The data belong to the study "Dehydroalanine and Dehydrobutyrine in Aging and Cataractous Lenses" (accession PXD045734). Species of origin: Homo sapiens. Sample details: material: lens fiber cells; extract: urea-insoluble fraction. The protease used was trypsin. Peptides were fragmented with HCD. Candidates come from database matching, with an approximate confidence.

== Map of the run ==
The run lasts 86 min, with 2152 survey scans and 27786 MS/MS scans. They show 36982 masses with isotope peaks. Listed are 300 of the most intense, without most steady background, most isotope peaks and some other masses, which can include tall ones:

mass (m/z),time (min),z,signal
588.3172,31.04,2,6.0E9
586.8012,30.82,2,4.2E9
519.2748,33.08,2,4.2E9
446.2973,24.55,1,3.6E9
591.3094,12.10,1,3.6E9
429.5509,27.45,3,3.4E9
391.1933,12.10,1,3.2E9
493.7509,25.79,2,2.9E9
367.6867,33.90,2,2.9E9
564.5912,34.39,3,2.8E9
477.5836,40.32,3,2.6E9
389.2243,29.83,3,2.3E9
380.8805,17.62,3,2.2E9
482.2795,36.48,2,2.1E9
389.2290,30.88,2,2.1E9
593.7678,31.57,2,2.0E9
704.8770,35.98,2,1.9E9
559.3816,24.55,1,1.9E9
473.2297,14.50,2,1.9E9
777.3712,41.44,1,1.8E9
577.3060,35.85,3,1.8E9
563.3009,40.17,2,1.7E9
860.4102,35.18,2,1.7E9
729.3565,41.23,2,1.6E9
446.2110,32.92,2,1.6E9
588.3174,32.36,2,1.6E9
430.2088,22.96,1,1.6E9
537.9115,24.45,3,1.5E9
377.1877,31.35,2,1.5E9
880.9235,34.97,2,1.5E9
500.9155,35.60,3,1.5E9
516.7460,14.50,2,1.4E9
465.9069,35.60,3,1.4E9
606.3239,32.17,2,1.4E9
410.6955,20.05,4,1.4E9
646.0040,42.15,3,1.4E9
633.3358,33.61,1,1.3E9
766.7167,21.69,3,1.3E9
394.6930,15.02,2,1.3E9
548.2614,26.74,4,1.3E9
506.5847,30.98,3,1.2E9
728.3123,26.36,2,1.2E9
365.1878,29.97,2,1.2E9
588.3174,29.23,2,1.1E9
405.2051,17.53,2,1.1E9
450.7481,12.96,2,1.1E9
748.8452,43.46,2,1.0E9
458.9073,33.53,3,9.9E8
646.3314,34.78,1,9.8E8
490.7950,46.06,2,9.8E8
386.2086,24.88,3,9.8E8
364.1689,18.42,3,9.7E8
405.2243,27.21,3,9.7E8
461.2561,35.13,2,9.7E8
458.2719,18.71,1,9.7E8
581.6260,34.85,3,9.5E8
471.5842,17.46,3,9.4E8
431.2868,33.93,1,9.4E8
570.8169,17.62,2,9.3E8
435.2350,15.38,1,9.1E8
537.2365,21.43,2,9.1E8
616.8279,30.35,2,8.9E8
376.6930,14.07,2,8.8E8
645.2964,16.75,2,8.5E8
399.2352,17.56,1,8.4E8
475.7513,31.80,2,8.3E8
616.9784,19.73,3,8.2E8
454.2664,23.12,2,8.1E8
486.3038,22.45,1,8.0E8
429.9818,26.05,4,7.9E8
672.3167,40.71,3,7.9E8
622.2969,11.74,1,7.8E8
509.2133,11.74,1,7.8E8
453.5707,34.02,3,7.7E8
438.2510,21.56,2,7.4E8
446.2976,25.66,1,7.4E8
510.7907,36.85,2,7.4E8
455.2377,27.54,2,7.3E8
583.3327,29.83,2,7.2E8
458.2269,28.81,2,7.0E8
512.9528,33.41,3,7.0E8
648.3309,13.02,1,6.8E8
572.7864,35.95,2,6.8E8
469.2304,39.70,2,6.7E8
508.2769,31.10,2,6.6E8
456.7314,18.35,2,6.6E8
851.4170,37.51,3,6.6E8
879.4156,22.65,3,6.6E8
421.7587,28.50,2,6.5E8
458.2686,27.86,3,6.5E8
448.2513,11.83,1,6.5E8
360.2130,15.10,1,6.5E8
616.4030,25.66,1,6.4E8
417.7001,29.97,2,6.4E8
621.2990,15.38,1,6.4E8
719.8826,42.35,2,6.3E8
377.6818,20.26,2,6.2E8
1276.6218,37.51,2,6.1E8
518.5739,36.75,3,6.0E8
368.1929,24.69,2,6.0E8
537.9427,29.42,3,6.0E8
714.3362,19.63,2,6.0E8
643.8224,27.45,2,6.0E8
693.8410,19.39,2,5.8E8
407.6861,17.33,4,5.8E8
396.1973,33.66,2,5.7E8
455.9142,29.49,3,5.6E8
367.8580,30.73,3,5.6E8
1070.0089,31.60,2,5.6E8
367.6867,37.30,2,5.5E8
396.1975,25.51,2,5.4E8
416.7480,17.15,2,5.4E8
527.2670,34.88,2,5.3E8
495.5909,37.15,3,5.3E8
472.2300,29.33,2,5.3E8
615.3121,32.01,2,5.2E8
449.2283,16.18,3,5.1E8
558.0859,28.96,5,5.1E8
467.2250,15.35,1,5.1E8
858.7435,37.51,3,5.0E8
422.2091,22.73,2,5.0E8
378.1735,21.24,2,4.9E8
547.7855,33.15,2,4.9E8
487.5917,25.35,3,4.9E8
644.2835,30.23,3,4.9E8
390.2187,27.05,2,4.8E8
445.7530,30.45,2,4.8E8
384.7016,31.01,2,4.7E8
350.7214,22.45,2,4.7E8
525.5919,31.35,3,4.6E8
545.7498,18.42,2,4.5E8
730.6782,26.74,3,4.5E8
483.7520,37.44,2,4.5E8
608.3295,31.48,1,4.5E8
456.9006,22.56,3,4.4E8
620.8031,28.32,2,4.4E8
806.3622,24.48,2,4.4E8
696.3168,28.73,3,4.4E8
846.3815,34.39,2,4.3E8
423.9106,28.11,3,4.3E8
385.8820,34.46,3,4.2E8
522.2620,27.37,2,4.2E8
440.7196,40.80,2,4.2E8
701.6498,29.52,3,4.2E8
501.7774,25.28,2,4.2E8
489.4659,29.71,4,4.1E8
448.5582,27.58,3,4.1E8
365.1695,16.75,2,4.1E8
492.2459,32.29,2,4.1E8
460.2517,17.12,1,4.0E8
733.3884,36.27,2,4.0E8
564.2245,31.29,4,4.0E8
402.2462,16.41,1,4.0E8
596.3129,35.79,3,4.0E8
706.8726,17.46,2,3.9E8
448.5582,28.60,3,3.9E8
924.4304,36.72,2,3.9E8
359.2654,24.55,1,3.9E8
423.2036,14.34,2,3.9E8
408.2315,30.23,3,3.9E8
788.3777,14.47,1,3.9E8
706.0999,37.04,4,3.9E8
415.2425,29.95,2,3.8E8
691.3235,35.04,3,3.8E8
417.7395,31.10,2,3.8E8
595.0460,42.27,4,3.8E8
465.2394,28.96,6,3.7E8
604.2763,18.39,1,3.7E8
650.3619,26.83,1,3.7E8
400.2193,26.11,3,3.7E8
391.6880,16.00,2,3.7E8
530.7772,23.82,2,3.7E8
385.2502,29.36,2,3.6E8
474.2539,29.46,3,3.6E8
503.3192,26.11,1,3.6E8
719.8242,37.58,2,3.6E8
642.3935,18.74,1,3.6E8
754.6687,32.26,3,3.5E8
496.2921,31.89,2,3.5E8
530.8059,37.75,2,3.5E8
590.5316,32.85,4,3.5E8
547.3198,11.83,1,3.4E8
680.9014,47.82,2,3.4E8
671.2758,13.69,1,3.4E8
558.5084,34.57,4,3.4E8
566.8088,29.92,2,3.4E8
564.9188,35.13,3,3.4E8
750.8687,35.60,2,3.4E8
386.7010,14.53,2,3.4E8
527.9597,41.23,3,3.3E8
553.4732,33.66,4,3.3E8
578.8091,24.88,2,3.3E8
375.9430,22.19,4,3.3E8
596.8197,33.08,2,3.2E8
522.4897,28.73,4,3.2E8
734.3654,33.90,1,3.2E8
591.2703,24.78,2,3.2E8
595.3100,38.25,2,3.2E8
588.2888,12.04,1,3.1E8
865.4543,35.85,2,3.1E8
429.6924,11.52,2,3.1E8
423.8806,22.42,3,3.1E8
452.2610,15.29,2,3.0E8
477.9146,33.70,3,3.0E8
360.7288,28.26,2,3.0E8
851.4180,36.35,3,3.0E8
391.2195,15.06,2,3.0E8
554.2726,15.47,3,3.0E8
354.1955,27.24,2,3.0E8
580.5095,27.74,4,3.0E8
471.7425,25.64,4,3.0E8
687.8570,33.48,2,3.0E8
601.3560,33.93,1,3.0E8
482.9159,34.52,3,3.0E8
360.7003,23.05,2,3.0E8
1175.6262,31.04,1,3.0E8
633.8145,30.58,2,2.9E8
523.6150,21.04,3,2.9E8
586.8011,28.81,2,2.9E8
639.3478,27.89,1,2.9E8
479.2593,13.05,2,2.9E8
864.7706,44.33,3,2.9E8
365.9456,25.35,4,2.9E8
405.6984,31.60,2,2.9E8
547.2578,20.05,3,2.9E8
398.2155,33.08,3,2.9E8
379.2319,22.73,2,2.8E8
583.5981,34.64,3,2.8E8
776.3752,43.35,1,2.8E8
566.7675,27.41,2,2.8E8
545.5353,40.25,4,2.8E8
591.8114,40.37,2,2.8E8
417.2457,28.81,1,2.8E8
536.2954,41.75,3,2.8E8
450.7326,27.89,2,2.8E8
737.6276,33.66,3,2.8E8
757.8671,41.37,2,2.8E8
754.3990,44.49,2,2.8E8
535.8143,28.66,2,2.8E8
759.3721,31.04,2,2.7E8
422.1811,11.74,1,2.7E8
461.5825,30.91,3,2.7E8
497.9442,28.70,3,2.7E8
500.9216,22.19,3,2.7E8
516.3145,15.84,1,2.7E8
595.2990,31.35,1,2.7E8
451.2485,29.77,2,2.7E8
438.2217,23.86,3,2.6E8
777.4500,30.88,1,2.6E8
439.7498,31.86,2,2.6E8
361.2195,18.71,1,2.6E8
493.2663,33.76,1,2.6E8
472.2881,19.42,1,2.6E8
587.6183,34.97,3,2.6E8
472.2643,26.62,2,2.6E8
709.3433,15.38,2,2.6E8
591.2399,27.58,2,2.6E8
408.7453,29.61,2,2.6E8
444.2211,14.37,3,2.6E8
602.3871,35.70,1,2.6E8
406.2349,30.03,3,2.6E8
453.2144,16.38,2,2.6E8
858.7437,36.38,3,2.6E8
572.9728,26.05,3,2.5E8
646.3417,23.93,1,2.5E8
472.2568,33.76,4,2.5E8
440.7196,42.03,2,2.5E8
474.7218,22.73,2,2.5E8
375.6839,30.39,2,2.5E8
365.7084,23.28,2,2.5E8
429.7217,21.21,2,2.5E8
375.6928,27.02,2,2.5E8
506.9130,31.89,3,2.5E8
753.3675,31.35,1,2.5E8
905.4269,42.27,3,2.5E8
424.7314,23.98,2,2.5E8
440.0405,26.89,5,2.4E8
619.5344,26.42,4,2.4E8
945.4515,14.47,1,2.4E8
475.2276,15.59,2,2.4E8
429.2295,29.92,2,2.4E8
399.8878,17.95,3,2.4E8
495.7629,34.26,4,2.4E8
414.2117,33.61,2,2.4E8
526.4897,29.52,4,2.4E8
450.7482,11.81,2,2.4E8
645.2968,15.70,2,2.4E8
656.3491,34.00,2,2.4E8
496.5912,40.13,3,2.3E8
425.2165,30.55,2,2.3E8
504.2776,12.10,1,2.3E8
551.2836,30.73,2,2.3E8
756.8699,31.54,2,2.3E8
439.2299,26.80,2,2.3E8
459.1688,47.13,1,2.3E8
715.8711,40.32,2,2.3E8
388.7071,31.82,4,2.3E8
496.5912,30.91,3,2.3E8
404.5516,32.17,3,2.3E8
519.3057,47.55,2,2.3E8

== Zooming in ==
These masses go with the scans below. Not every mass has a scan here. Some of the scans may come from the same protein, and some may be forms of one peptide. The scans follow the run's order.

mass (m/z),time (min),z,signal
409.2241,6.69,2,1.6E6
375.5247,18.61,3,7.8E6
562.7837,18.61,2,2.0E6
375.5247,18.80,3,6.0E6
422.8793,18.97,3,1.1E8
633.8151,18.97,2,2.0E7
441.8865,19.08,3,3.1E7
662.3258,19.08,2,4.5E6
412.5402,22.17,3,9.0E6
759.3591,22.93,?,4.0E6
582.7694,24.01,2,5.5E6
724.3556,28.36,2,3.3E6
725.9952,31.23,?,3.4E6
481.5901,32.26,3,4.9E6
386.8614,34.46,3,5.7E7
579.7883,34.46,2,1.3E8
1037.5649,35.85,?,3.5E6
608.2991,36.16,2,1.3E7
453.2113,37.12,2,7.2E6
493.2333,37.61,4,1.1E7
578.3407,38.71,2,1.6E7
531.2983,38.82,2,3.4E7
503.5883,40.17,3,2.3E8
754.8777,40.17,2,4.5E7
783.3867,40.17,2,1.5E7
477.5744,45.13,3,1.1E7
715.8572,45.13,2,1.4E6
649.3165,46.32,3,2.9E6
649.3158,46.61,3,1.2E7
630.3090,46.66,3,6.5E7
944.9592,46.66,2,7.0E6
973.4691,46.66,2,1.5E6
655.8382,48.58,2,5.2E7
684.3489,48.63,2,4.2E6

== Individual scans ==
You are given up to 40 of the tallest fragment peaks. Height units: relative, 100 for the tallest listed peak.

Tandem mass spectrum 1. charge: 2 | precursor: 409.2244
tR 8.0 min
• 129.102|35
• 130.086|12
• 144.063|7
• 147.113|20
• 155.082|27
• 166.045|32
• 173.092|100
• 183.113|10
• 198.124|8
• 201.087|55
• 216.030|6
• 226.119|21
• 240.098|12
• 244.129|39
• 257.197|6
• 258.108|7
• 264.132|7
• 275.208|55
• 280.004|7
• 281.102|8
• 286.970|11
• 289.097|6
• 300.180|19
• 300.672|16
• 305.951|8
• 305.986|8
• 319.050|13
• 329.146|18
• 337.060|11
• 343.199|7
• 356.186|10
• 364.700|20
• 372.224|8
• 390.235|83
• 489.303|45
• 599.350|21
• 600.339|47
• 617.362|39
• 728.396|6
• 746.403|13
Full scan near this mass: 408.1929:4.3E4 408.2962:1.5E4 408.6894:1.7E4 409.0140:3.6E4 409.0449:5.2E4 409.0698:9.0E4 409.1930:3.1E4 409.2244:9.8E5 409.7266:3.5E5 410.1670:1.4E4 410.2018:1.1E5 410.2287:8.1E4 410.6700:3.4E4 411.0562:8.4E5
Rank 1: AEQVN(deam)KK [firm]
From: Lactase-like protein (LCTL, Q6UWM7)
Peaks accounted for: y1-H2O (129.102) | y1-NH3 (130.086) | y1 (147.113) | a2 (173.092) | b2 (201.087) | int(EQ-H2O) (240.098) | int(N(deam)K) (244.129) | y2-H2O (257.197) | int(EQ) (258.108) | y2 (275.208) | y5-NH3^2+ (300.672) | b3 (329.146) | int(VN(deam)K) (343.199) | y6-H2O^2+ (364.700) | y3-H2O (372.224) | y3 (390.235) | y4 (489.303) | y5-NH3 (600.339) | y5 (617.362) | y6-H2O (728.396) | y6 (746.403)

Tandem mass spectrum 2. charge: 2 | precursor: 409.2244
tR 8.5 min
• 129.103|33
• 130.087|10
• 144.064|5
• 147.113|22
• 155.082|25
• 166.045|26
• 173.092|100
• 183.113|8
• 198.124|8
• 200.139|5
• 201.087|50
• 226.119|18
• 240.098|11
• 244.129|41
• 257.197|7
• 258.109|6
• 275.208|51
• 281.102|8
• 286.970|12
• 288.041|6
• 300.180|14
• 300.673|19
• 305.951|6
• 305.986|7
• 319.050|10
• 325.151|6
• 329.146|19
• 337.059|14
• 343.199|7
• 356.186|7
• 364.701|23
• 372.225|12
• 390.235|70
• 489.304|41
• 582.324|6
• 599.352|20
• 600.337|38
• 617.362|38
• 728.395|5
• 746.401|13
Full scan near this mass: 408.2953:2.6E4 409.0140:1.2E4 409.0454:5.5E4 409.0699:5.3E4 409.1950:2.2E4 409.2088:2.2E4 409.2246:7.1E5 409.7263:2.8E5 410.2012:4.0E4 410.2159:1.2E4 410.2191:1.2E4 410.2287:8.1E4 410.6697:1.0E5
Same precursor as scan 1 and at about the same time. The peaks in common include scan 1's b2, b3, y1, y2, y3, y4, y5 and y6.
Rank 1: AEQVN(deam)KK [firm]
From: Lactase-like protein (LCTL, Q6UWM7)
Peaks accounted for: y1-H2O (129.103) | y1-NH3 (130.087) | y1 (147.113) | a2 (173.092) | b2 (201.087) | int(EQ-H2O) (240.098) | int(N(deam)K) (244.129) | y2-H2O (257.197) | int(EQ) (258.109) | y2 (275.208) | y5-NH3^2+ (300.673) | b3 (329.146) | int(VN(deam)K) (343.199) | y6-H2O^2+ (364.701) | y3-H2O (372.225) | y3 (390.235) | y4 (489.304) | y5-NH3 (600.337) | y5 (617.362) | y6-H2O (728.395) | y6 (746.401)

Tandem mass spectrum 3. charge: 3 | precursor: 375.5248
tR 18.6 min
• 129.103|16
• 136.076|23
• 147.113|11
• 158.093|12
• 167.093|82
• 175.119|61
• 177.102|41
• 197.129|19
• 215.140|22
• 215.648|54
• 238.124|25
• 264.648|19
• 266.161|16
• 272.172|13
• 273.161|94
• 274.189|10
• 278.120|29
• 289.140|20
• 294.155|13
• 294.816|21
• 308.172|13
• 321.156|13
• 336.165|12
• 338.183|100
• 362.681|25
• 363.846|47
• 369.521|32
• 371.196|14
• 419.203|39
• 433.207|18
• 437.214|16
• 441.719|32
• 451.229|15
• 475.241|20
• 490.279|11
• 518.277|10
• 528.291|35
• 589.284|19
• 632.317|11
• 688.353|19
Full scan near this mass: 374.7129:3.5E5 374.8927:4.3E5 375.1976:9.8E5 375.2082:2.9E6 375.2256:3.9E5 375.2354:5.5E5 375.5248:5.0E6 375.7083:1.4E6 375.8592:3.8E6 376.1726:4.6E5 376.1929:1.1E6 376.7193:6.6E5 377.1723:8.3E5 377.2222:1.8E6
Rank 1: ELH(cam)VNHYR [good]
From: Lactase-like protein (LCTL, Q6UWM7)
Peaks accounted for: immonium Y (136.076) | y1-NH3 (158.093) | y1 (175.119) | a2 (215.140) | y3^2+ (238.124) | int(H(cam)V-CO) (266.161) | int(H(cam)V) (294.155) | y6^3+ (294.816) | int(LH(cam)) (308.172) | y2-NH3 (321.156) | y5-NH3^2+ (336.165) | y2 (338.183) | prec-H2O^3+ (369.521) | b3-H2O (419.203) | y6-NH3^2+ (433.207) | b3 (437.214) | y6^2+ (441.719) | y3 (475.241) | b4-H2O (518.277) | y4 (589.284) | b5-H2O (632.317) | y5 (688.353)

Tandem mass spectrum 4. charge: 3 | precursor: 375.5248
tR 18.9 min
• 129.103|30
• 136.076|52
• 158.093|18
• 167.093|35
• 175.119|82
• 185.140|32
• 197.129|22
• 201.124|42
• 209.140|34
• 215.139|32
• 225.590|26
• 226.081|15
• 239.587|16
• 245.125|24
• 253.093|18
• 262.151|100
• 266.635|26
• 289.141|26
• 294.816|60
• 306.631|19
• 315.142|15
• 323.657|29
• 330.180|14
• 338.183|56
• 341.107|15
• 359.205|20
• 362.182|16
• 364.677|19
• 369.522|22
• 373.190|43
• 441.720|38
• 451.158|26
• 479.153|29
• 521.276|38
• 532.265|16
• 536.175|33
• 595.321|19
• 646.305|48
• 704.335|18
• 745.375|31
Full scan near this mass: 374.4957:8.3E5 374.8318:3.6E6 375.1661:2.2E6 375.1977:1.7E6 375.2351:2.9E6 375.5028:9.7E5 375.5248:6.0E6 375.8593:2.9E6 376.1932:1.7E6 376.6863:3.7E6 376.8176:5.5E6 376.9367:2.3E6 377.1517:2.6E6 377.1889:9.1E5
The same precursor as scan 3 and at about the same time. A modification may sit on another residue here, which would move the fragments between the two sites. Recurring here: scan 3's y1, y2, y6^2+ and y6^3+.
Rank 1: ELHVNH(cam)YR [good]
From: Lactase-like protein (LCTL, Q6UWM7)
Peaks accounted for: immonium Y (136.076) | y1-NH3 (158.093) | y1 (175.119) | a2 (215.139) | y3^2+ (266.635) | y6^3+ (294.816) | y4-NH3^2+ (315.142) | y4^2+ (323.657) | y2 (338.183) | b3-H2O (362.182) | y5-NH3^2+ (364.677) | prec-H2O^3+ (369.522) | y5^2+ (373.190) | y6^2+ (441.720) | y3 (532.265) | y4 (646.305) | y5 (745.375)

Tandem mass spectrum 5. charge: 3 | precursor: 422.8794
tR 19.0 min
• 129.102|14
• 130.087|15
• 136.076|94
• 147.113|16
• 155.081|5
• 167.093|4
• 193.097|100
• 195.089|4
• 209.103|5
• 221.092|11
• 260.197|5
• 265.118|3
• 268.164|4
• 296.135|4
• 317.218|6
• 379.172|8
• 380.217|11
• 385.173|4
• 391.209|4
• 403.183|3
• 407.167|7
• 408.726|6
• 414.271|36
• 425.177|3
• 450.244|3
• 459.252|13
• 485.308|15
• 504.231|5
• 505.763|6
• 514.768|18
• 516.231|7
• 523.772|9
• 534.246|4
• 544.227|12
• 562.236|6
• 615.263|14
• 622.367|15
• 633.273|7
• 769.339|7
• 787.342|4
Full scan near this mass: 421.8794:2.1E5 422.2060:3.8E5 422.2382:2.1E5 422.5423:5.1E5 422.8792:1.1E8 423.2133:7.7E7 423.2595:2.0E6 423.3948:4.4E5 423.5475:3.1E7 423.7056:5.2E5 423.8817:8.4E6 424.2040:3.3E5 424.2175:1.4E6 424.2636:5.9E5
Rank 1: GYETGHHAPGLK [firm]
From: Lactase-like protein (LCTL, Q6UWM7)
Peaks accounted for: y1-H2O (129.102) | y1-NH3 (130.087) | immonium Y (136.076) | y1 (147.113) | int(PG) (155.081) | int(GH-CO) (167.093) | a2 (193.097) | int(GH) (195.089) | int(HA) (209.103) | b2 (221.092) | y2 (260.197) | int(PGL) (268.164) | int(TGH) (296.135) | y3 (317.218) | y7^2+ (380.217) | int(GHHA) (403.183) | y8^2+ (408.726) | y4 (414.271) | int(ETGH) (425.177) | y9-H2O^2+ (450.244) | y9^2+ (459.252) | y5 (485.308) | y10-H2O^2+ (514.768) | y10^2+ (523.772) | y6 (622.367)

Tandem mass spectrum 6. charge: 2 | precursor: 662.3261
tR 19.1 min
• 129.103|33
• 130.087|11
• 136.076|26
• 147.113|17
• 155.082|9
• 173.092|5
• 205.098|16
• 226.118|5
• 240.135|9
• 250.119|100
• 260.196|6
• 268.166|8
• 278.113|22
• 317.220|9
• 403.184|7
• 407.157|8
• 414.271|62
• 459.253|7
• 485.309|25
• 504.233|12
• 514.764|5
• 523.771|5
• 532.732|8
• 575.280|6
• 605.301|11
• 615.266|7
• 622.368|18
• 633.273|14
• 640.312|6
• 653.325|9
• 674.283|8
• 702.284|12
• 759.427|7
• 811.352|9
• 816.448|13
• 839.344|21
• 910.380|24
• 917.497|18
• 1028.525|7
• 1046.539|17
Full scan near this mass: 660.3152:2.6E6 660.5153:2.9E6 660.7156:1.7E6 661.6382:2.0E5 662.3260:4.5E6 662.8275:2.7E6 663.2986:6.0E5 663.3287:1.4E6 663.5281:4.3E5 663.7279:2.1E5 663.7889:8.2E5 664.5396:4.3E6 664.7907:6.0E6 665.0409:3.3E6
Against scan 5, the neutral mass is about 57.02 Da heavier. The peaks in common include scan 5's y1, y2, y3, y4, y5, y6, y9^2+ and y10^2+. Shifted by that mass: scan 5's b2 to 278.113.
Rank 1: (cam)-GYETGHHAPGLK [good]
From: Lactase-like protein (LCTL, Q6UWM7)
Peaks accounted for: y1-H2O (129.103) | y1-NH3 (130.087) | immonium Y (136.076) | y1 (147.113) | int(PG) (155.082) | int(APG) (226.118) | a2 (250.119) | y2 (260.196) | int(PGL) (268.166) | b2 (278.113) | y3 (317.220) | int(GHHA) (403.184) | b3 (407.157) | y4 (414.271) | y9^2+ (459.253) | y5 (485.309) | y10-H2O^2+ (514.764) | y10^2+ (523.771) | b10^2+ (532.732) | y11^2+ (605.301) | y6 (622.368) | prec-H2O^2+ (653.325) | b6 (702.284) | y7 (759.427) | a7 (811.352) | y8 (816.448) | b7 (839.344) | b8 (910.380) | y9 (917.497) | y10-H2O (1028.525) | y10 (1046.539)

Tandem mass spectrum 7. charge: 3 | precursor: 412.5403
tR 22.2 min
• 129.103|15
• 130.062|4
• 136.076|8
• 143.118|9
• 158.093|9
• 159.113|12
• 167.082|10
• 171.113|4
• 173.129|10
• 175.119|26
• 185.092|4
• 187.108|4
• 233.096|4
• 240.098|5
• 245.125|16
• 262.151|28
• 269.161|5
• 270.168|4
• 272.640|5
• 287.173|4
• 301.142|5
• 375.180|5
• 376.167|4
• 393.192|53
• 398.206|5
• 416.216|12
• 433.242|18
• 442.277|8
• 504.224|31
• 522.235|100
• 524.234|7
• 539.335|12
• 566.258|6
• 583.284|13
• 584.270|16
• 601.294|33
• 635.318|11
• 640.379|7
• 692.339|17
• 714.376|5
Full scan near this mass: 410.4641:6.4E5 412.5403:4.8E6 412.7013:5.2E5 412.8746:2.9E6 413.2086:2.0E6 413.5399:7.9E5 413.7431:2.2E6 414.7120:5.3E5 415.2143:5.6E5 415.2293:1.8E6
Rank 1: KSAEQGLEMSR [firm]
From: Lactase-like protein (LCTL, Q6UWM7)
Peaks accounted for: int(GL-CO) (143.118) | y1-NH3 (158.093) | int(GL) (171.113) | y1 (175.119) | y2-NH3 (245.125) | y2 (262.151) | b3-H2O (269.161) | b5^2+ (272.640) | b3 (287.173) | y3-H2O (375.180) | y3-NH3 (376.167) | y3 (393.192) | b4-H2O (398.206) | b4 (416.216) | y4-H2O (504.224) | y4 (522.235) | b6-H2O (583.284) | b6-NH3 (584.270) | b6 (601.294) | y5 (635.318) | y6 (692.339) | b7 (714.376)

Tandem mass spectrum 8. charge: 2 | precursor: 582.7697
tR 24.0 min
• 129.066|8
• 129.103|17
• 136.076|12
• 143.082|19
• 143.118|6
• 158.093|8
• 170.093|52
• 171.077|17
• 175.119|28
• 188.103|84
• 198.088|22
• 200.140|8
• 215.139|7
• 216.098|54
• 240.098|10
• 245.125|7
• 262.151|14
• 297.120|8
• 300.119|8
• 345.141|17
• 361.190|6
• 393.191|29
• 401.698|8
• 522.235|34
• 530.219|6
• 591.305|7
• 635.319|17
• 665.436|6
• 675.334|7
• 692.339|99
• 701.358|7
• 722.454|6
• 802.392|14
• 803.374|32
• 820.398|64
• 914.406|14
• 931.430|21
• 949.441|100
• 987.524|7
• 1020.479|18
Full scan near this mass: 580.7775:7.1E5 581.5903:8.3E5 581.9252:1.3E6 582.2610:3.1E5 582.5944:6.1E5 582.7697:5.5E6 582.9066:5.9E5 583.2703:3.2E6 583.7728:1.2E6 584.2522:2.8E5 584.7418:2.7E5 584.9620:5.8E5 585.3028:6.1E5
Relative to scan 7, the neutral mass is about 71.07 Da lighter. The peaks in common include that scan's y1, y2, y3, y4, y5 and y6. Moved by the same mass: scan 7's b3 to 216.098 (b2 here), b4 to 345.141 (b3 here), b6 to 530.219 (b5 here).
Rank 1: (cam)-SAEQGLEMSR [good]
From: Lactase-like protein (LCTL, Q6UWM7)
Peaks accounted for: y1-NH3 (158.093) | y1 (175.119) | a2 (188.103) | b2-H2O (198.088) | b2 (216.098) | y2-NH3 (245.125) | y2 (262.151) | b3 (345.141) | y3 (393.191) | y7-H2O^2+ (401.698) | y4 (522.235) | b5 (530.219) | y5 (635.319) | y6 (692.339) | y7-H2O (802.392) | y7-NH3 (803.374) | y7 (820.398) | y8-H2O (931.430) | y8 (949.441) | y9 (1020.479)

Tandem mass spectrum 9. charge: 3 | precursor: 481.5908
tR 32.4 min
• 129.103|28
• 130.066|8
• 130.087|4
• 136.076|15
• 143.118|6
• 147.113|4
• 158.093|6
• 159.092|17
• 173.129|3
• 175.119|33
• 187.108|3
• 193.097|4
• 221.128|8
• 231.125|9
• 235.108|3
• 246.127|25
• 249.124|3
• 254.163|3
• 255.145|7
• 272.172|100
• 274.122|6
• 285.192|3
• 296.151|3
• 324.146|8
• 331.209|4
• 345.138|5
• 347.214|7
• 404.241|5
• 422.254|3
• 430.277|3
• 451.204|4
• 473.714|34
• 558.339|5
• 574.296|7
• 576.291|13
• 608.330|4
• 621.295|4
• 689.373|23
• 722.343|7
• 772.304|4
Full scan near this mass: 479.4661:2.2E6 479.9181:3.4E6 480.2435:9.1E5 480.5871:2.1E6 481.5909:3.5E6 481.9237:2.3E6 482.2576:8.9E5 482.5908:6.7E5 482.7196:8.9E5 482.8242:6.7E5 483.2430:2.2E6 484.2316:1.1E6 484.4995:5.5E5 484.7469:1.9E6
Rank 1: (cam)-VKHWITFSDPR [tentative]; or VKH(cam)WITFSDPR [speculative]; or VK(cam)HWITFSDPR [speculative]
Positional isomers that this scan does not fully resolve.
From: Lactase-like protein (LCTL, Q6UWM7), if the peptide is right
Peaks accounted for under the best match: a1 (129.103) | y1-NH3 (158.093) | immonium W (159.092) | y1 (175.119) | int(TF-CO) (221.128) | int(FS) (235.108) | int(TF) (249.124) | y2-H2O (254.163) | y2-NH3 (255.145) | y2 (272.172) | b2 (285.192) | b4-NH3^2+ (296.151) | int(HW) (324.146) | b3-H2O (404.241) | b3 (422.254) | b4 (608.330) | y5 (621.295) | y6 (722.343)

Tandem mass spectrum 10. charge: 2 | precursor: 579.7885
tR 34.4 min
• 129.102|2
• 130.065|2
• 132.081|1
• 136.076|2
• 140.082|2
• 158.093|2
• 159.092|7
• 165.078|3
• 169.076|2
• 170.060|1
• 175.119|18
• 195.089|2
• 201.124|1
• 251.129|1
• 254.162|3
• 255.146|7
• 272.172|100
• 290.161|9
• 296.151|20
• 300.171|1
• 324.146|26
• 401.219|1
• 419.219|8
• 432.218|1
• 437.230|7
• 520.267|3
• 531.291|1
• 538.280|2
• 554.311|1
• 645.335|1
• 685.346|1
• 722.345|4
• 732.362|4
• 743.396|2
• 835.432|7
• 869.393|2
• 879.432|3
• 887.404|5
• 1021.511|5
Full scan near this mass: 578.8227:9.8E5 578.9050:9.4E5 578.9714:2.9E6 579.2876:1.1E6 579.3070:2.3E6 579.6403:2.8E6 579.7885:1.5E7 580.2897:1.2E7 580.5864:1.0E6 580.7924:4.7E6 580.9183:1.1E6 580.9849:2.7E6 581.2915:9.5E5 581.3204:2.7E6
Rank 1: HWITFSDPR [firm]
From: Lactase-like protein (LCTL, Q6UWM7)
Peaks accounted for: y1-NH3 (158.093) | immonium W (159.092) | y1 (175.119) | y2-H2O (254.162) | y2-NH3 (255.146) | y2 (272.172) | a2 (296.151) | int(WI) (300.171) | b2 (324.146) | int(WIT) (401.219) | b3-H2O (419.219) | b3 (437.230) | b4-H2O (520.267) | b4 (538.280) | b5 (685.346) | y6 (722.345) | y7 (835.432) | b7-H2O (869.393) | b7 (887.404) | y8 (1021.511)

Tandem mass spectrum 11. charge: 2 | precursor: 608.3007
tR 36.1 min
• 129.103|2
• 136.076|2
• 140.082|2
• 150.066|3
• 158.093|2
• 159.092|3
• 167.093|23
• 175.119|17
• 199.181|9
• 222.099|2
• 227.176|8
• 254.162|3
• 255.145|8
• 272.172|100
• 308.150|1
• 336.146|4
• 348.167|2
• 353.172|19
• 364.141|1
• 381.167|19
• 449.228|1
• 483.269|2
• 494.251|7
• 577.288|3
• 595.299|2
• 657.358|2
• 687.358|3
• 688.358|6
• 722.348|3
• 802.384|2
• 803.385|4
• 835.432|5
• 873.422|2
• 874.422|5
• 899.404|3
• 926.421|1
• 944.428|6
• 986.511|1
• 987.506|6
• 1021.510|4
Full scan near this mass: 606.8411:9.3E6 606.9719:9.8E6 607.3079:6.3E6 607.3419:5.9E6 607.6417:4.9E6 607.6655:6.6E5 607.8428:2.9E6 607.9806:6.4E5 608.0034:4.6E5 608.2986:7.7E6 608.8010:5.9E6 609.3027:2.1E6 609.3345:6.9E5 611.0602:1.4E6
Compared with scan 10, the neutral mass is about 57.02 Da heavier. Recurring here: scan 10's y1, y2, y6, y7 and y8. Shifted by that mass: scan 10's b2 to 381.167, b3 to 494.251, b4 to 595.299, b7 to 944.428.
Rank 1: (cam)-HWITFSDPR [tentative]; or H(cam)WITFSDPR [speculative]
Positional isomers that this scan does not fully resolve.
From: Lactase-like protein (LCTL, Q6UWM7)
Peaks accounted for under the best match: y1-NH3 (158.093) | immonium W (159.092) | a1 (167.093) | y1 (175.119) | y2-H2O (254.162) | y2-NH3 (255.145) | y2 (272.172) | a2 (353.172) | b2 (381.167) | b3 (494.251) | b4-H2O (577.288) | b4 (595.299) | y6 (722.348) | y7 (835.432) | b7-H2O (926.421) | b7 (944.428) | y8 (1021.510)

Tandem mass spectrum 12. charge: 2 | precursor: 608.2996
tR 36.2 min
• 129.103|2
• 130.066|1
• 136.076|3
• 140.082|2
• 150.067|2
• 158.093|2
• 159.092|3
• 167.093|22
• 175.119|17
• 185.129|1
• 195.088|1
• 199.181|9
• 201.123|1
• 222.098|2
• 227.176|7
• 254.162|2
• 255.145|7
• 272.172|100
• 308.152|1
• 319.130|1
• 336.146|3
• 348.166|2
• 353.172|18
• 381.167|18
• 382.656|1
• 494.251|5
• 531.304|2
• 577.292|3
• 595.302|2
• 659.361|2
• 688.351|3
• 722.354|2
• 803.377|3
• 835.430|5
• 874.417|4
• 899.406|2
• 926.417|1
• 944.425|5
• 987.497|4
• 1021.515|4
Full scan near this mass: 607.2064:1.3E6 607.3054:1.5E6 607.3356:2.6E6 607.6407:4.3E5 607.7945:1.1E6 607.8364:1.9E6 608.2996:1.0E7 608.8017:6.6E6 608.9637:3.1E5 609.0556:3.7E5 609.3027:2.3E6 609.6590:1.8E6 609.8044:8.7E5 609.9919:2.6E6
Against scan 10, this peptide measures about 57.02 Da heavier. The peaks in common include that scan's y1, y2, y6, y7 and y8. Shifted by that mass: scan 10's b2 to 381.167, b3 to 494.251, b4 to 595.302, b7 to 944.425.
Rank 1: (cam)-HWITFSDPR [fair]; or H(cam)WITFSDPR [speculative]
Positional isomers that this scan does not fully resolve.
From: Lactase-like protein (LCTL, Q6UWM7)
Peaks accounted for under the best match: y1-NH3 (158.093) | immonium W (159.092) | a1 (167.093) | y1 (175.119) | b1 (195.088) | y2-H2O (254.162) | y2-NH3 (255.145) | y2 (272.172) | a2 (353.172) | b2 (381.167) | b3 (494.251) | b4-H2O (577.292) | b4 (595.302) | y6 (722.354) | y7 (835.430) | b7-H2O (926.417) | b7 (944.425) | y8 (1021.515)

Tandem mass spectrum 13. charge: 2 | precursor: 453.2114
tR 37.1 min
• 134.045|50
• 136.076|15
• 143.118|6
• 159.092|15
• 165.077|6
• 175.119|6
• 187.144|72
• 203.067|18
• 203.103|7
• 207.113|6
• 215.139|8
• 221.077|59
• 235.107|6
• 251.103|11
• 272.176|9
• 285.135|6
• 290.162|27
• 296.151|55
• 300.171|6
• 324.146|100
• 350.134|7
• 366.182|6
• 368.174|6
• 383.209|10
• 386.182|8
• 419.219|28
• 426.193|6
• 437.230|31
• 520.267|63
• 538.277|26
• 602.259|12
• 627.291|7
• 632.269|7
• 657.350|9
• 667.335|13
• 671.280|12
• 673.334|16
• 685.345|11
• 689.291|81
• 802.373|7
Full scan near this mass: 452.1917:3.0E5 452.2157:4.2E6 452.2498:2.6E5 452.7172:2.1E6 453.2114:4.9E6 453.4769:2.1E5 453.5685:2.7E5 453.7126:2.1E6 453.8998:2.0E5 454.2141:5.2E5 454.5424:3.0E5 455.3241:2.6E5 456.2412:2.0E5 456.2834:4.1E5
Compared with scan 10, the neutral mass is about 253.15 Da lighter. The peaks in common include scan 10's b2, b3, b4 and b5.
Rank 1: HWITFSD [firm]
From: Lactase-like protein (LCTL, Q6UWM7)
Peaks accounted for: y1 (134.045) | immonium W (159.092) | int(IT-CO) (187.144) | y2-H2O (203.067) | int(FS-CO) (207.113) | int(IT) (215.139) | y2 (221.077) | int(FS) (235.107) | int(WI-CO) (272.176) | a2 (296.151) | int(WI) (300.171) | b2 (324.146) | y3-H2O (350.134) | b3-H2O (419.219) | b3 (437.230) | b4-H2O (520.267) | b4 (538.277) | a5 (657.350) | b5-H2O (667.335) | b5 (685.345)

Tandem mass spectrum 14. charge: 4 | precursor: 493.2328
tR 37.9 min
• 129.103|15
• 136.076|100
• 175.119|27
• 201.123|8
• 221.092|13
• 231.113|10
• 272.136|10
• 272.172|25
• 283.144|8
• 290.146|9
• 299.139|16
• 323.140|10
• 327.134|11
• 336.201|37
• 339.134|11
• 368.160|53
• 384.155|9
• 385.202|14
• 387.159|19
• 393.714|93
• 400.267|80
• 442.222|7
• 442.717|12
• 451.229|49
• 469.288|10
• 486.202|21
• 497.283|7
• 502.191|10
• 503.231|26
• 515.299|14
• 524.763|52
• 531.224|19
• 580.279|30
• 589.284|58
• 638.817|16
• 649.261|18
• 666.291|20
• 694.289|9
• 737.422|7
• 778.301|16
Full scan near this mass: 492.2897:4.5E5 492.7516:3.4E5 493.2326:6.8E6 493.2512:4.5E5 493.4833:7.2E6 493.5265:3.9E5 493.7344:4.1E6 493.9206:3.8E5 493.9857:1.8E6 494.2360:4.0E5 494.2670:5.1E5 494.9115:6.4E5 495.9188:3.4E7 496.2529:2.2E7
Rank 1: YGFYYVEFN(deam)DRN(deam)KPR [firm]
From: Lactase-like protein (LCTL, Q6UWM7)
Peaks accounted for: immonium Y (136.076) | y1 (175.119) | b2 (221.092) | int(DR) (272.136) | y2 (272.172) | int(YY-CO) (299.139) | int(YY) (327.134) | y5^2+ (336.201) | b3 (368.160) | y6-NH3^2+ (385.202) | y6^2+ (393.714) | y3 (400.267) | y7-H2O^2+ (442.222) | y7-NH3^2+ (442.717) | y7^2+ (451.229) | y4-H2O (497.283) | int(N(deam)DRN(deam)) (502.191) | a4 (503.231) | y4 (515.299) | y8^2+ (524.763) | b4 (531.224) | y9-H2O^2+ (580.279) | y9^2+ (589.284) | y10^2+ (638.817) | a5 (666.291) | b5 (694.289)

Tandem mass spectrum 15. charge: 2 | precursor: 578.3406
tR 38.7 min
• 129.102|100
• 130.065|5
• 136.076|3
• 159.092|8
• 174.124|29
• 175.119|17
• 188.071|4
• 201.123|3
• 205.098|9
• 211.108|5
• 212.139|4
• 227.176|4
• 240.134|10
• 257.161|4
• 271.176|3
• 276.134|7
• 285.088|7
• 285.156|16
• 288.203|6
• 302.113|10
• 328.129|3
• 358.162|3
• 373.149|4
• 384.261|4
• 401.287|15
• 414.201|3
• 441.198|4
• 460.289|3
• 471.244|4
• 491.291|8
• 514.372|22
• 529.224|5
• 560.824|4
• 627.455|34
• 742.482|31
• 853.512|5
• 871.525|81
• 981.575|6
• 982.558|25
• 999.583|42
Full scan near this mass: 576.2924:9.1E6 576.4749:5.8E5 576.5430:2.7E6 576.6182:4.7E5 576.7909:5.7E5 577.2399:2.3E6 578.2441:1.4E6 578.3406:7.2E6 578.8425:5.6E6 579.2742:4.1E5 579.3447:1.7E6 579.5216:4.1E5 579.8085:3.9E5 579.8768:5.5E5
Rank 1: (cam)-VQEDIILLR [good]
From: Lactase-like protein (LCTL, Q6UWM7)
Peaks accounted for: a1 (129.102) | y1 (175.119) | int(II) (227.176) | a2 (257.161) | y2-NH3 (271.176) | b2 (285.156) | y2 (288.203) | int(EDI) (358.162) | y3-NH3 (384.261) | y3 (401.287) | b3 (414.201) | int(EDII) (471.244) | y8-H2O^2+ (491.291) | y4 (514.372) | b4 (529.224) | y5 (627.455) | y6 (742.482) | y7-H2O (853.512) | y7 (871.525) | y8-NH3 (982.558) | y8 (999.583)

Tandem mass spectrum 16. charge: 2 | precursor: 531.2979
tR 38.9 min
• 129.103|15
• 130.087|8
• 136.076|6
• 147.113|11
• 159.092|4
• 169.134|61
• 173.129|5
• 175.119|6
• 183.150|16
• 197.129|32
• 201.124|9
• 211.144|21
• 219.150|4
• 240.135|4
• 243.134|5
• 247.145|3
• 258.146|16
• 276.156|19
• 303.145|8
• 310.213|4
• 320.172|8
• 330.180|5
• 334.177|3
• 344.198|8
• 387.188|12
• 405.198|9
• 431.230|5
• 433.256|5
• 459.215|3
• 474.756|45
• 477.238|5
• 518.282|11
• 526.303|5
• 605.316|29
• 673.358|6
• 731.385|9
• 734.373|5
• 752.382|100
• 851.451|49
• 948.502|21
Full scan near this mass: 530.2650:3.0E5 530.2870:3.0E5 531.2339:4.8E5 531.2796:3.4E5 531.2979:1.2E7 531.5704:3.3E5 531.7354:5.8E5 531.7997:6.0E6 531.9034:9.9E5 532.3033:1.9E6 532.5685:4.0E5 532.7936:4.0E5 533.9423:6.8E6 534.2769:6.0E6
Rank 1: LPVFSLQ(deam)EK [firm]
From: Lactase-like protein (LCTL, Q6UWM7)
Peaks accounted for: y1-H2O (129.103) | y1-NH3 (130.087) | y1 (147.113) | int(PV-CO) (169.134) | int(SL-CO) (173.129) | a2 (183.150) | int(PV) (197.129) | int(SL) (201.124) | b2 (211.144) | int(VF-CO) (219.150) | int(LQ(deam)) (243.134) | int(VF) (247.145) | y2-H2O (258.146) | y2 (276.156) | b3 (310.213) | int(VFS) (334.177) | int(PVF) (344.198) | y3-H2O (387.188) | y3 (405.198) | int(PVFS) (431.230) | y8^2+ (474.756) | int(FSLQ(deam)) (477.238) | y4 (518.282) | b5-H2O (526.303) | y5 (605.316) | int(PVFSLQ(deam)) (673.358) | y6-H2O (734.373) | y6 (752.382) | y7 (851.451) | y8 (948.502)

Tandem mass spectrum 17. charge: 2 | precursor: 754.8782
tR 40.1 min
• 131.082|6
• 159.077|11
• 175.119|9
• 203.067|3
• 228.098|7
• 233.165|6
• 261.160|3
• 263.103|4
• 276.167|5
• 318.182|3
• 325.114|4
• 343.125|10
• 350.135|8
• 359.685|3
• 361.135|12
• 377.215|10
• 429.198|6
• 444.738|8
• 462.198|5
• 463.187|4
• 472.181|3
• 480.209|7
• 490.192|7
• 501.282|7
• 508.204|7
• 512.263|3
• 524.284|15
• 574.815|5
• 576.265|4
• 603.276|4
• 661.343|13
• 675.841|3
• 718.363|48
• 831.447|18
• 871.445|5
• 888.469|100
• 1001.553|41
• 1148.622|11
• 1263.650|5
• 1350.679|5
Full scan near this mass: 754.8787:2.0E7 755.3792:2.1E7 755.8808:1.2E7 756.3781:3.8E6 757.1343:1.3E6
Rank 1: GTSDFLGLGHFTTR [firm]
From: Lactase-like protein (LCTL, Q6UWM7)
Peaks accounted for: a2 (131.082) | b2 (159.077) | y1 (175.119) | int(SD) (203.067) | b3-H2O (228.098) | int(FL-CO) (233.165) | int(FL) (261.160) | int(DF) (263.103) | y2 (276.167) | int(FLG) (318.182) | b4-H2O (343.125) | int(SDF) (350.135) | b4 (361.135) | y3 (377.215) | y8^2+ (444.738) | a5 (480.209) | b5-H2O (490.192) | y9^2+ (501.282) | b5 (508.204) | y4 (524.284) | y10^2+ (574.815) | b6-H2O (603.276) | y5 (661.343) | y12^2+ (675.841) | y6 (718.363) | y7 (831.447) | y8-NH3 (871.445) | y8 (888.469) | y9 (1001.553) | y10 (1148.622) | y11 (1263.650) | y12 (1350.679)

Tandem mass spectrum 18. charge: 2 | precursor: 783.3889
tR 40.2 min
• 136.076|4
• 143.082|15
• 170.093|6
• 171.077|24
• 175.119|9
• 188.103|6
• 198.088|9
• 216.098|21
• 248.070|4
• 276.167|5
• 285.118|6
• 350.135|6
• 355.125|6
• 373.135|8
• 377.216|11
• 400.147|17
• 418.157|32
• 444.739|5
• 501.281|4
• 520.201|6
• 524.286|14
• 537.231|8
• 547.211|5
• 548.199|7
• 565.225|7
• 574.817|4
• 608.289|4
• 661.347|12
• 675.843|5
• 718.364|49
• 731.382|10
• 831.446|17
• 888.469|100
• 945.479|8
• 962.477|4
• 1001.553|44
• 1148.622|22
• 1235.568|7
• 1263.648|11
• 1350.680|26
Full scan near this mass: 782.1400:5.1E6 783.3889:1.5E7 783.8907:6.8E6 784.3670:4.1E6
Relative to scan 17, the neutral mass is about 57.02 Da heavier. The peaks in common include scan 17's y8^2+, y9, y9^2+, y10, y10^2+, y11, y12 and y12^2+. Moved by the same mass: scan 17's b2 to 216.098, b4 to 418.157, b5 to 565.225.
Rank 1: (cam)-GTSDFLGLGHFTTR [tentative]
From: Lactase-like protein (LCTL, Q6UWM7), if the peptide is right
Peaks accounted for: y1 (175.119) | a2 (188.103) | b2-H2O (198.088) | b2 (216.098) | y2 (276.167) | b3-H2O (285.118) | int(SDF) (350.135) | y3 (377.216) | b4-H2O (400.147) | b4 (418.157) | y8^2+ (444.739) | y9^2+ (501.281) | y4 (524.286) | a5 (537.231) | b5-H2O (547.211) | b5 (565.225) | y10^2+ (574.817) | y5 (661.347) | y12^2+ (675.843) | y6 (718.364) | y7 (831.446) | y8 (888.469) | y9 (1001.553) | y10 (1148.622) | y11 (1263.648) | y12 (1350.680)

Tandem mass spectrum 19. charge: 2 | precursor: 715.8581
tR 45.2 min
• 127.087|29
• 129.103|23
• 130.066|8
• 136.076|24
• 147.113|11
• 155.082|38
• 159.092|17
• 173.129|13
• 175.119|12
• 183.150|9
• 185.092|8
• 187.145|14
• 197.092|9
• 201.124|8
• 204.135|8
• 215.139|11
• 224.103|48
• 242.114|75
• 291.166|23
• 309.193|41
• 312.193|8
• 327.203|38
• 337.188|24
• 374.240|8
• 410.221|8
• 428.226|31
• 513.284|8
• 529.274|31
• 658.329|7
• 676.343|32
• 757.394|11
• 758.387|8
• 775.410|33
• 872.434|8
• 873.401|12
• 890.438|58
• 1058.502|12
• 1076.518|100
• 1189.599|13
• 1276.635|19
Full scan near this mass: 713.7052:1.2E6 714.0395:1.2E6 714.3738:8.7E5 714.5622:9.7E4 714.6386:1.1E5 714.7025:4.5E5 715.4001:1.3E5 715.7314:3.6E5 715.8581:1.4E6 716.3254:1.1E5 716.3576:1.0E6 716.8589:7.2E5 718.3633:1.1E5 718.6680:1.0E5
Rank 1: GPSIWDVFTHSGK [firm]
From: Lactase-like protein (LCTL, Q6UWM7)
Peaks accounted for: a2 (127.087) | y1-H2O (129.103) | y1 (147.113) | b2 (155.082) | immonium W (159.092) | int(SI-CO) (173.129) | int(PS) (185.092) | int(SI) (201.124) | y2 (204.135) | b3-H2O (224.103) | b3 (242.114) | y3 (291.166) | b4-H2O (337.188) | y4 (428.226) | y5 (529.274) | y6-H2O (658.329) | y6 (676.343) | y7-H2O (757.394) | y7-NH3 (758.387) | y7 (775.410) | y8-H2O (872.434) | y8 (890.438) | y9-H2O (1058.502) | y9 (1076.518) | y10 (1189.599) | y11 (1276.635)

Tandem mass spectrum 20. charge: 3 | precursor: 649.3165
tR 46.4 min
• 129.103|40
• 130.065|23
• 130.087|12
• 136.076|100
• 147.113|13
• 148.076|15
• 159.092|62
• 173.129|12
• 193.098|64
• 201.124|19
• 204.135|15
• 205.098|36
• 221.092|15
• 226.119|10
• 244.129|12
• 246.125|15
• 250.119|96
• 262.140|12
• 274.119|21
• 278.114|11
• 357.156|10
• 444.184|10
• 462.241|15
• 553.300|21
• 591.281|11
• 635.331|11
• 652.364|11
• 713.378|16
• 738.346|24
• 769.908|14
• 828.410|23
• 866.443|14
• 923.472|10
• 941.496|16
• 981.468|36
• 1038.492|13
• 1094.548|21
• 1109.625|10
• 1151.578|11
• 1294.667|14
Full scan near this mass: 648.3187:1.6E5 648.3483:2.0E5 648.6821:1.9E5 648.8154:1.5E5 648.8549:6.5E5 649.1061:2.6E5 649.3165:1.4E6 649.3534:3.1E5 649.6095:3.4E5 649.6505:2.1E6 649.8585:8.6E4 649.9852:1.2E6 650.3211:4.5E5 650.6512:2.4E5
Rank 1: no confident match

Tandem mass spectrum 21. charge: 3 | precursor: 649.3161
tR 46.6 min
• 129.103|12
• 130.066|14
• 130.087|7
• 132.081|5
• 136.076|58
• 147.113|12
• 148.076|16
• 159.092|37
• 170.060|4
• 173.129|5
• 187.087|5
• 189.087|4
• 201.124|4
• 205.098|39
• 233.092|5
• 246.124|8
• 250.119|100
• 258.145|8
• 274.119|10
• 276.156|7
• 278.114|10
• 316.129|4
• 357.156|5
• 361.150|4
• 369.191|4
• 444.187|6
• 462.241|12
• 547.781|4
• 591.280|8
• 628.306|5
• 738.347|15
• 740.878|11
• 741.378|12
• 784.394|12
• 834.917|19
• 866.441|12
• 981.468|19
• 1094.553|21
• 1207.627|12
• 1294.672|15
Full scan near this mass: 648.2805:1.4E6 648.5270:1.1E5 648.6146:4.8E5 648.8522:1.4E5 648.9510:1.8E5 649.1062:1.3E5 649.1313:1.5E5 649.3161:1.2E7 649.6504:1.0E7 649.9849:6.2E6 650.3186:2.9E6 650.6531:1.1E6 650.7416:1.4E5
Rank 1: (cam)-GYTSWSLLDKFEWEK [fair]
From: Lactase-like protein (LCTL, Q6UWM7), if the peptide is right
Peaks accounted for: y1-H2O (129.103) | y1-NH3 (130.087) | immonium Y (136.076) | y1 (147.113) | immonium W (159.092) | int(SL-CO) (173.129) | int(TS) (189.087) | int(SL) (201.124) | int(SW-CO) (246.124) | a2 (250.119) | y2-H2O (258.145) | int(SW) (274.119) | y2 (276.156) | b2 (278.114) | int(EW) (316.129) | b3-H2O (361.150) | y8^2+ (547.781) | y4 (591.280) | y5 (738.347) | y11^2+ (740.878) | y11^2+ iso1 (741.378) | y12^2+ (784.394) | y13^2+ (834.917) | y6 (866.441) | y7 (981.468) | y8 (1094.553) | y9 (1207.627) | y10 (1294.672)

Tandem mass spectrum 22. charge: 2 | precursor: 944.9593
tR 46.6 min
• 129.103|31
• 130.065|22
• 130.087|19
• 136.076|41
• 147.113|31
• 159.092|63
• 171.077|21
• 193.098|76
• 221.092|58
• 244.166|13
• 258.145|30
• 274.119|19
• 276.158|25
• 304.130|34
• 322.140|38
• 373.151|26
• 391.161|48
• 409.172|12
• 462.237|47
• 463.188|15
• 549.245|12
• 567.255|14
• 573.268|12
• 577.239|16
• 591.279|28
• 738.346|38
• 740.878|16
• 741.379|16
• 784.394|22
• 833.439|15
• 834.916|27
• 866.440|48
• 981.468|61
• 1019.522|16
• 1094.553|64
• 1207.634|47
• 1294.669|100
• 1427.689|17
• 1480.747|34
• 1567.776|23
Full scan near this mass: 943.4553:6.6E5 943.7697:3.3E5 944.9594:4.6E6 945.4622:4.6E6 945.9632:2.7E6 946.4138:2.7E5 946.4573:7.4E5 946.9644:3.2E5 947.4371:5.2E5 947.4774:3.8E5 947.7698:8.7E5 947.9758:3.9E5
Rank 1: GYTSWSLLDKFEWEK [firm]
From: Lactase-like protein (LCTL, Q6UWM7)
Peaks accounted for: y1-H2O (129.103) | y1-NH3 (130.087) | immonium Y (136.076) | y1 (147.113) | immonium W (159.092) | a2 (193.098) | b2 (221.092) | y2-H2O (258.145) | int(SW) (274.119) | y2 (276.158) | b3-H2O (304.130) | b3 (322.140) | b4-H2O (391.161) | b4 (409.172) | y3 (462.237) | y4-H2O (573.268) | b5-H2O (577.239) | y4 (591.279) | y5 (738.346) | y11^2+ (740.878) | y11^2+ iso1 (741.379) | y12^2+ (784.394) | y13^2+ (834.916) | y6 (866.440) | y7 (981.468) | y8 (1094.553) | y9 (1207.634) | y10 (1294.669) | b12 (1427.689) | y11 (1480.747) | y12 (1567.776)

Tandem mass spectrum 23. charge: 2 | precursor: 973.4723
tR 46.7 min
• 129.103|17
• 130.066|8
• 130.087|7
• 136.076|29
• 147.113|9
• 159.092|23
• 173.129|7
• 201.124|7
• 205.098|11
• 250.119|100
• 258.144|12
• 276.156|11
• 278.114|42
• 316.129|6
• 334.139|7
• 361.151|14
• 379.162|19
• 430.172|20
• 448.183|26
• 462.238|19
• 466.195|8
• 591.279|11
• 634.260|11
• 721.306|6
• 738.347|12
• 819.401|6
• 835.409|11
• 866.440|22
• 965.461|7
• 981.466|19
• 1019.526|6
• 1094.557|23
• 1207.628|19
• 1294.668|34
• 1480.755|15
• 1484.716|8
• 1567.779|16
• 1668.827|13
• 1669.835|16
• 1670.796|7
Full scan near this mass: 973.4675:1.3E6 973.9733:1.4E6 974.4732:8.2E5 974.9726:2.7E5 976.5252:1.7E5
Against scan 22, this peptide measures about 57.03 Da heavier. The peaks in common include scan 22's y5, y6, y7, y8, y9, y10, y11 and y12. Shifted by that mass: scan 22's b2 to 278.114, b3 to 379.162, b4 to 466.195, b12 to 1484.716.
Rank 1: (cam)-GYTSWSLLDKFEWEK [fair]
From: Lactase-like protein (LCTL, Q6UWM7), if the peptide is right
Peaks accounted for: y1-H2O (129.103) | y1-NH3 (130.087) | immonium Y (136.076) | y1 (147.113) | immonium W (159.092) | int(SL-CO) (173.129) | int(SL) (201.124) | a2 (250.119) | y2-H2O (258.144) | y2 (276.156) | b2 (278.114) | int(EW) (316.129) | b3-H2O (361.151) | b3 (379.162) | b4-H2O (448.183) | y3 (462.238) | b4 (466.195) | y4 (591.279) | b5-H2O (634.260) | y5 (738.347) | y6 (866.440) | y7 (981.466) | y8 (1094.557) | y9 (1207.628) | y10 (1294.668) | y11 (1480.755) | b12 (1484.716) | y12 (1567.779) | y13 (1668.827) | y13 iso1 (1669.835) | b13 (1670.796)

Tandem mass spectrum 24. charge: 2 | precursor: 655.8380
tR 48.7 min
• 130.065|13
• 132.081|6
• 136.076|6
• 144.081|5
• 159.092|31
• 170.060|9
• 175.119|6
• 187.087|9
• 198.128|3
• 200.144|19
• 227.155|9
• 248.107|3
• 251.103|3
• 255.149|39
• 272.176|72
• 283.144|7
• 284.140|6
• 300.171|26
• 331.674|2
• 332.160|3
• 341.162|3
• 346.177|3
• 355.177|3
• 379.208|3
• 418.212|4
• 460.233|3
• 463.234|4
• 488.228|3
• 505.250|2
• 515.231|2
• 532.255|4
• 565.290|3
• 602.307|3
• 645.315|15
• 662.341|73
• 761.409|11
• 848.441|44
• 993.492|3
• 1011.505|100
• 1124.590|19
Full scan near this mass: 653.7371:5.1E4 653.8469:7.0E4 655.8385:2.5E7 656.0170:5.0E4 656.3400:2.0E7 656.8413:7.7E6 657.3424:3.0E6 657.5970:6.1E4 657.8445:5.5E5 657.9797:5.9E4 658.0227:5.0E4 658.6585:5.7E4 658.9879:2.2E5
Rank 1: WLYSVPWGFR [firm]
From: Lactase-like protein (LCTL, Q6UWM7)
Peaks accounted for: immonium Y (136.076) | immonium W (159.092) | y1 (175.119) | int(YS) (251.103) | a2 (272.176) | int(PW) (284.140) | b2 (300.171) | y5^2+ (331.674) | int(PWG) (341.162) | y3 (379.208) | b3 (463.234) | int(PWGF) (488.228) | b4-H2O (532.255) | y4 (565.290) | y5-NH3 (645.315) | y5 (662.341) | y6 (761.409) | y7 (848.441) | y8-H2O (993.492) | y8 (1011.505) | y9 (1124.590)

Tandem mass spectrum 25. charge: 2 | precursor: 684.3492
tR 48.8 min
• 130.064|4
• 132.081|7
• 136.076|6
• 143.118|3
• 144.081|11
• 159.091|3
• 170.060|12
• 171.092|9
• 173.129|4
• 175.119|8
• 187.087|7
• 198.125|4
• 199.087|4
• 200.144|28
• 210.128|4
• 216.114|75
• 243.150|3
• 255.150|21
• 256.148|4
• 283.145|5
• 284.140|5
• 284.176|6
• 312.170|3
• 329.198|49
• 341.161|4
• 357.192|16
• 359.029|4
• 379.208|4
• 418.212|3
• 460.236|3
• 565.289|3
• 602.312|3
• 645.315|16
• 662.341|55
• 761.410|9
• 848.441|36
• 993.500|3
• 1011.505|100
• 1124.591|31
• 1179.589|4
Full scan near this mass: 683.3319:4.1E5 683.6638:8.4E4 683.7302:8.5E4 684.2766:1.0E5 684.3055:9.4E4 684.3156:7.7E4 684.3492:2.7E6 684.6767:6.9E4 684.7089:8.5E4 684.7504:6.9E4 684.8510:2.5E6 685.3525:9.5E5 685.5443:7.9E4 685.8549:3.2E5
Relative to scan 24, this peptide measures about 57.02 Da heavier. The peaks in common include that scan's y1, y3, y4, y5, y6, y7, y8 and y9. Moved by the same mass: scan 24's b2 to 357.192.
Rank 1: (cam)-WLYSVPWGFR [good]
From: Lactase-like protein (LCTL, Q6UWM7)
Peaks accounted for: immonium Y (136.076) | immonium W (159.091) | y1 (175.119) | a1 (216.114) | int(PW) (284.140) | a2 (329.198) | int(PWG) (341.161) | b2 (357.192) | y3 (379.208) | y4 (565.289) | y5-NH3 (645.315) | y5 (662.341) | y6 (761.410) | y7 (848.441) | y8-H2O (993.500) | y8 (1011.505) | y9 (1124.591)

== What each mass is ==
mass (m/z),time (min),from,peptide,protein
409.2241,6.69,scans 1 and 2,AEQVN(deam)KK,LCTL
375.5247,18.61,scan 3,ELH(cam)VNHYR,LCTL
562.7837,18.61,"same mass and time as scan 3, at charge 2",ELH(cam)VNHYR,LCTL
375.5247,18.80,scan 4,ELHVNH(cam)YR,LCTL
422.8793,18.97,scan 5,GYETGHHAPGLK,LCTL
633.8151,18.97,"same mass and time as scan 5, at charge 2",GYETGHHAPGLK,LCTL
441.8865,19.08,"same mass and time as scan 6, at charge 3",(cam)-GYETGHHAPGLK,LCTL
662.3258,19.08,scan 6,(cam)-GYETGHHAPGLK,LCTL
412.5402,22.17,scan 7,KSAEQGLEMSR,LCTL
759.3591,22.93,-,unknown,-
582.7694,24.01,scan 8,(cam)-SAEQGLEMSR,LCTL
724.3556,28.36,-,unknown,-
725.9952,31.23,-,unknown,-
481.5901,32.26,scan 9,(cam)-VKHWITFSDPR (uncertain),"LCTL, if the peptide is right"
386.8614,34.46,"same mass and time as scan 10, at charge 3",HWITFSDPR,LCTL
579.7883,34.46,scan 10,HWITFSDPR,LCTL
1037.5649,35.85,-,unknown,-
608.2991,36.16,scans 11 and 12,(cam)-HWITFSDPR (site uncertain),LCTL
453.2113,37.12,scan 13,HWITFSD,LCTL
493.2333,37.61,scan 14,YGFYYVEFN(deam)DRN(deam)KPR,LCTL
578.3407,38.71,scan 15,(cam)-VQEDIILLR,LCTL
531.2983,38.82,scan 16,LPVFSLQ(deam)EK,LCTL
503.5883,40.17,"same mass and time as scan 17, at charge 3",GTSDFLGLGHFTTR,LCTL
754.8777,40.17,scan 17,GTSDFLGLGHFTTR,LCTL
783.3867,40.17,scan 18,(cam)-GTSDFLGLGHFTTR (uncertain),"LCTL, if the peptide is right"
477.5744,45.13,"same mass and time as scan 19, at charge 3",GPSIWDVFTHSGK,LCTL
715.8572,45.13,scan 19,GPSIWDVFTHSGK,LCTL
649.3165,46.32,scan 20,unknown,-
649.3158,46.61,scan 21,(cam)-GYTSWSLLDKFEWEK (uncertain),"LCTL, if the peptide is right"
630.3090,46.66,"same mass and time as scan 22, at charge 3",GYTSWSLLDKFEWEK,LCTL
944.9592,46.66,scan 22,GYTSWSLLDKFEWEK,LCTL
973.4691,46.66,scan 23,(cam)-GYTSWSLLDKFEWEK (uncertain),"LCTL, if the peptide is right"
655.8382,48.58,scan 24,WLYSVPWGFR,LCTL
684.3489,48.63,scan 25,(cam)-WLYSVPWGFR,LCTL

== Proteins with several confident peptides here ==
- Scans 1, 2, 3, 4, 5, 6, 7, 8, 10, 11, 12, 13, 14, 15, 16, 17, 19, 22, 24 and 25: 14 peptides of Lactase-like protein (LCTL, Q6UWM7). These scans cover residues 62-74, 93-109, 124-130, 195-203, 209-220, 310-329, 334-347, 383-392, 451-465 and 471-485 of its 567 residues. Scans 9, 18, 21 and 23 may belong here too.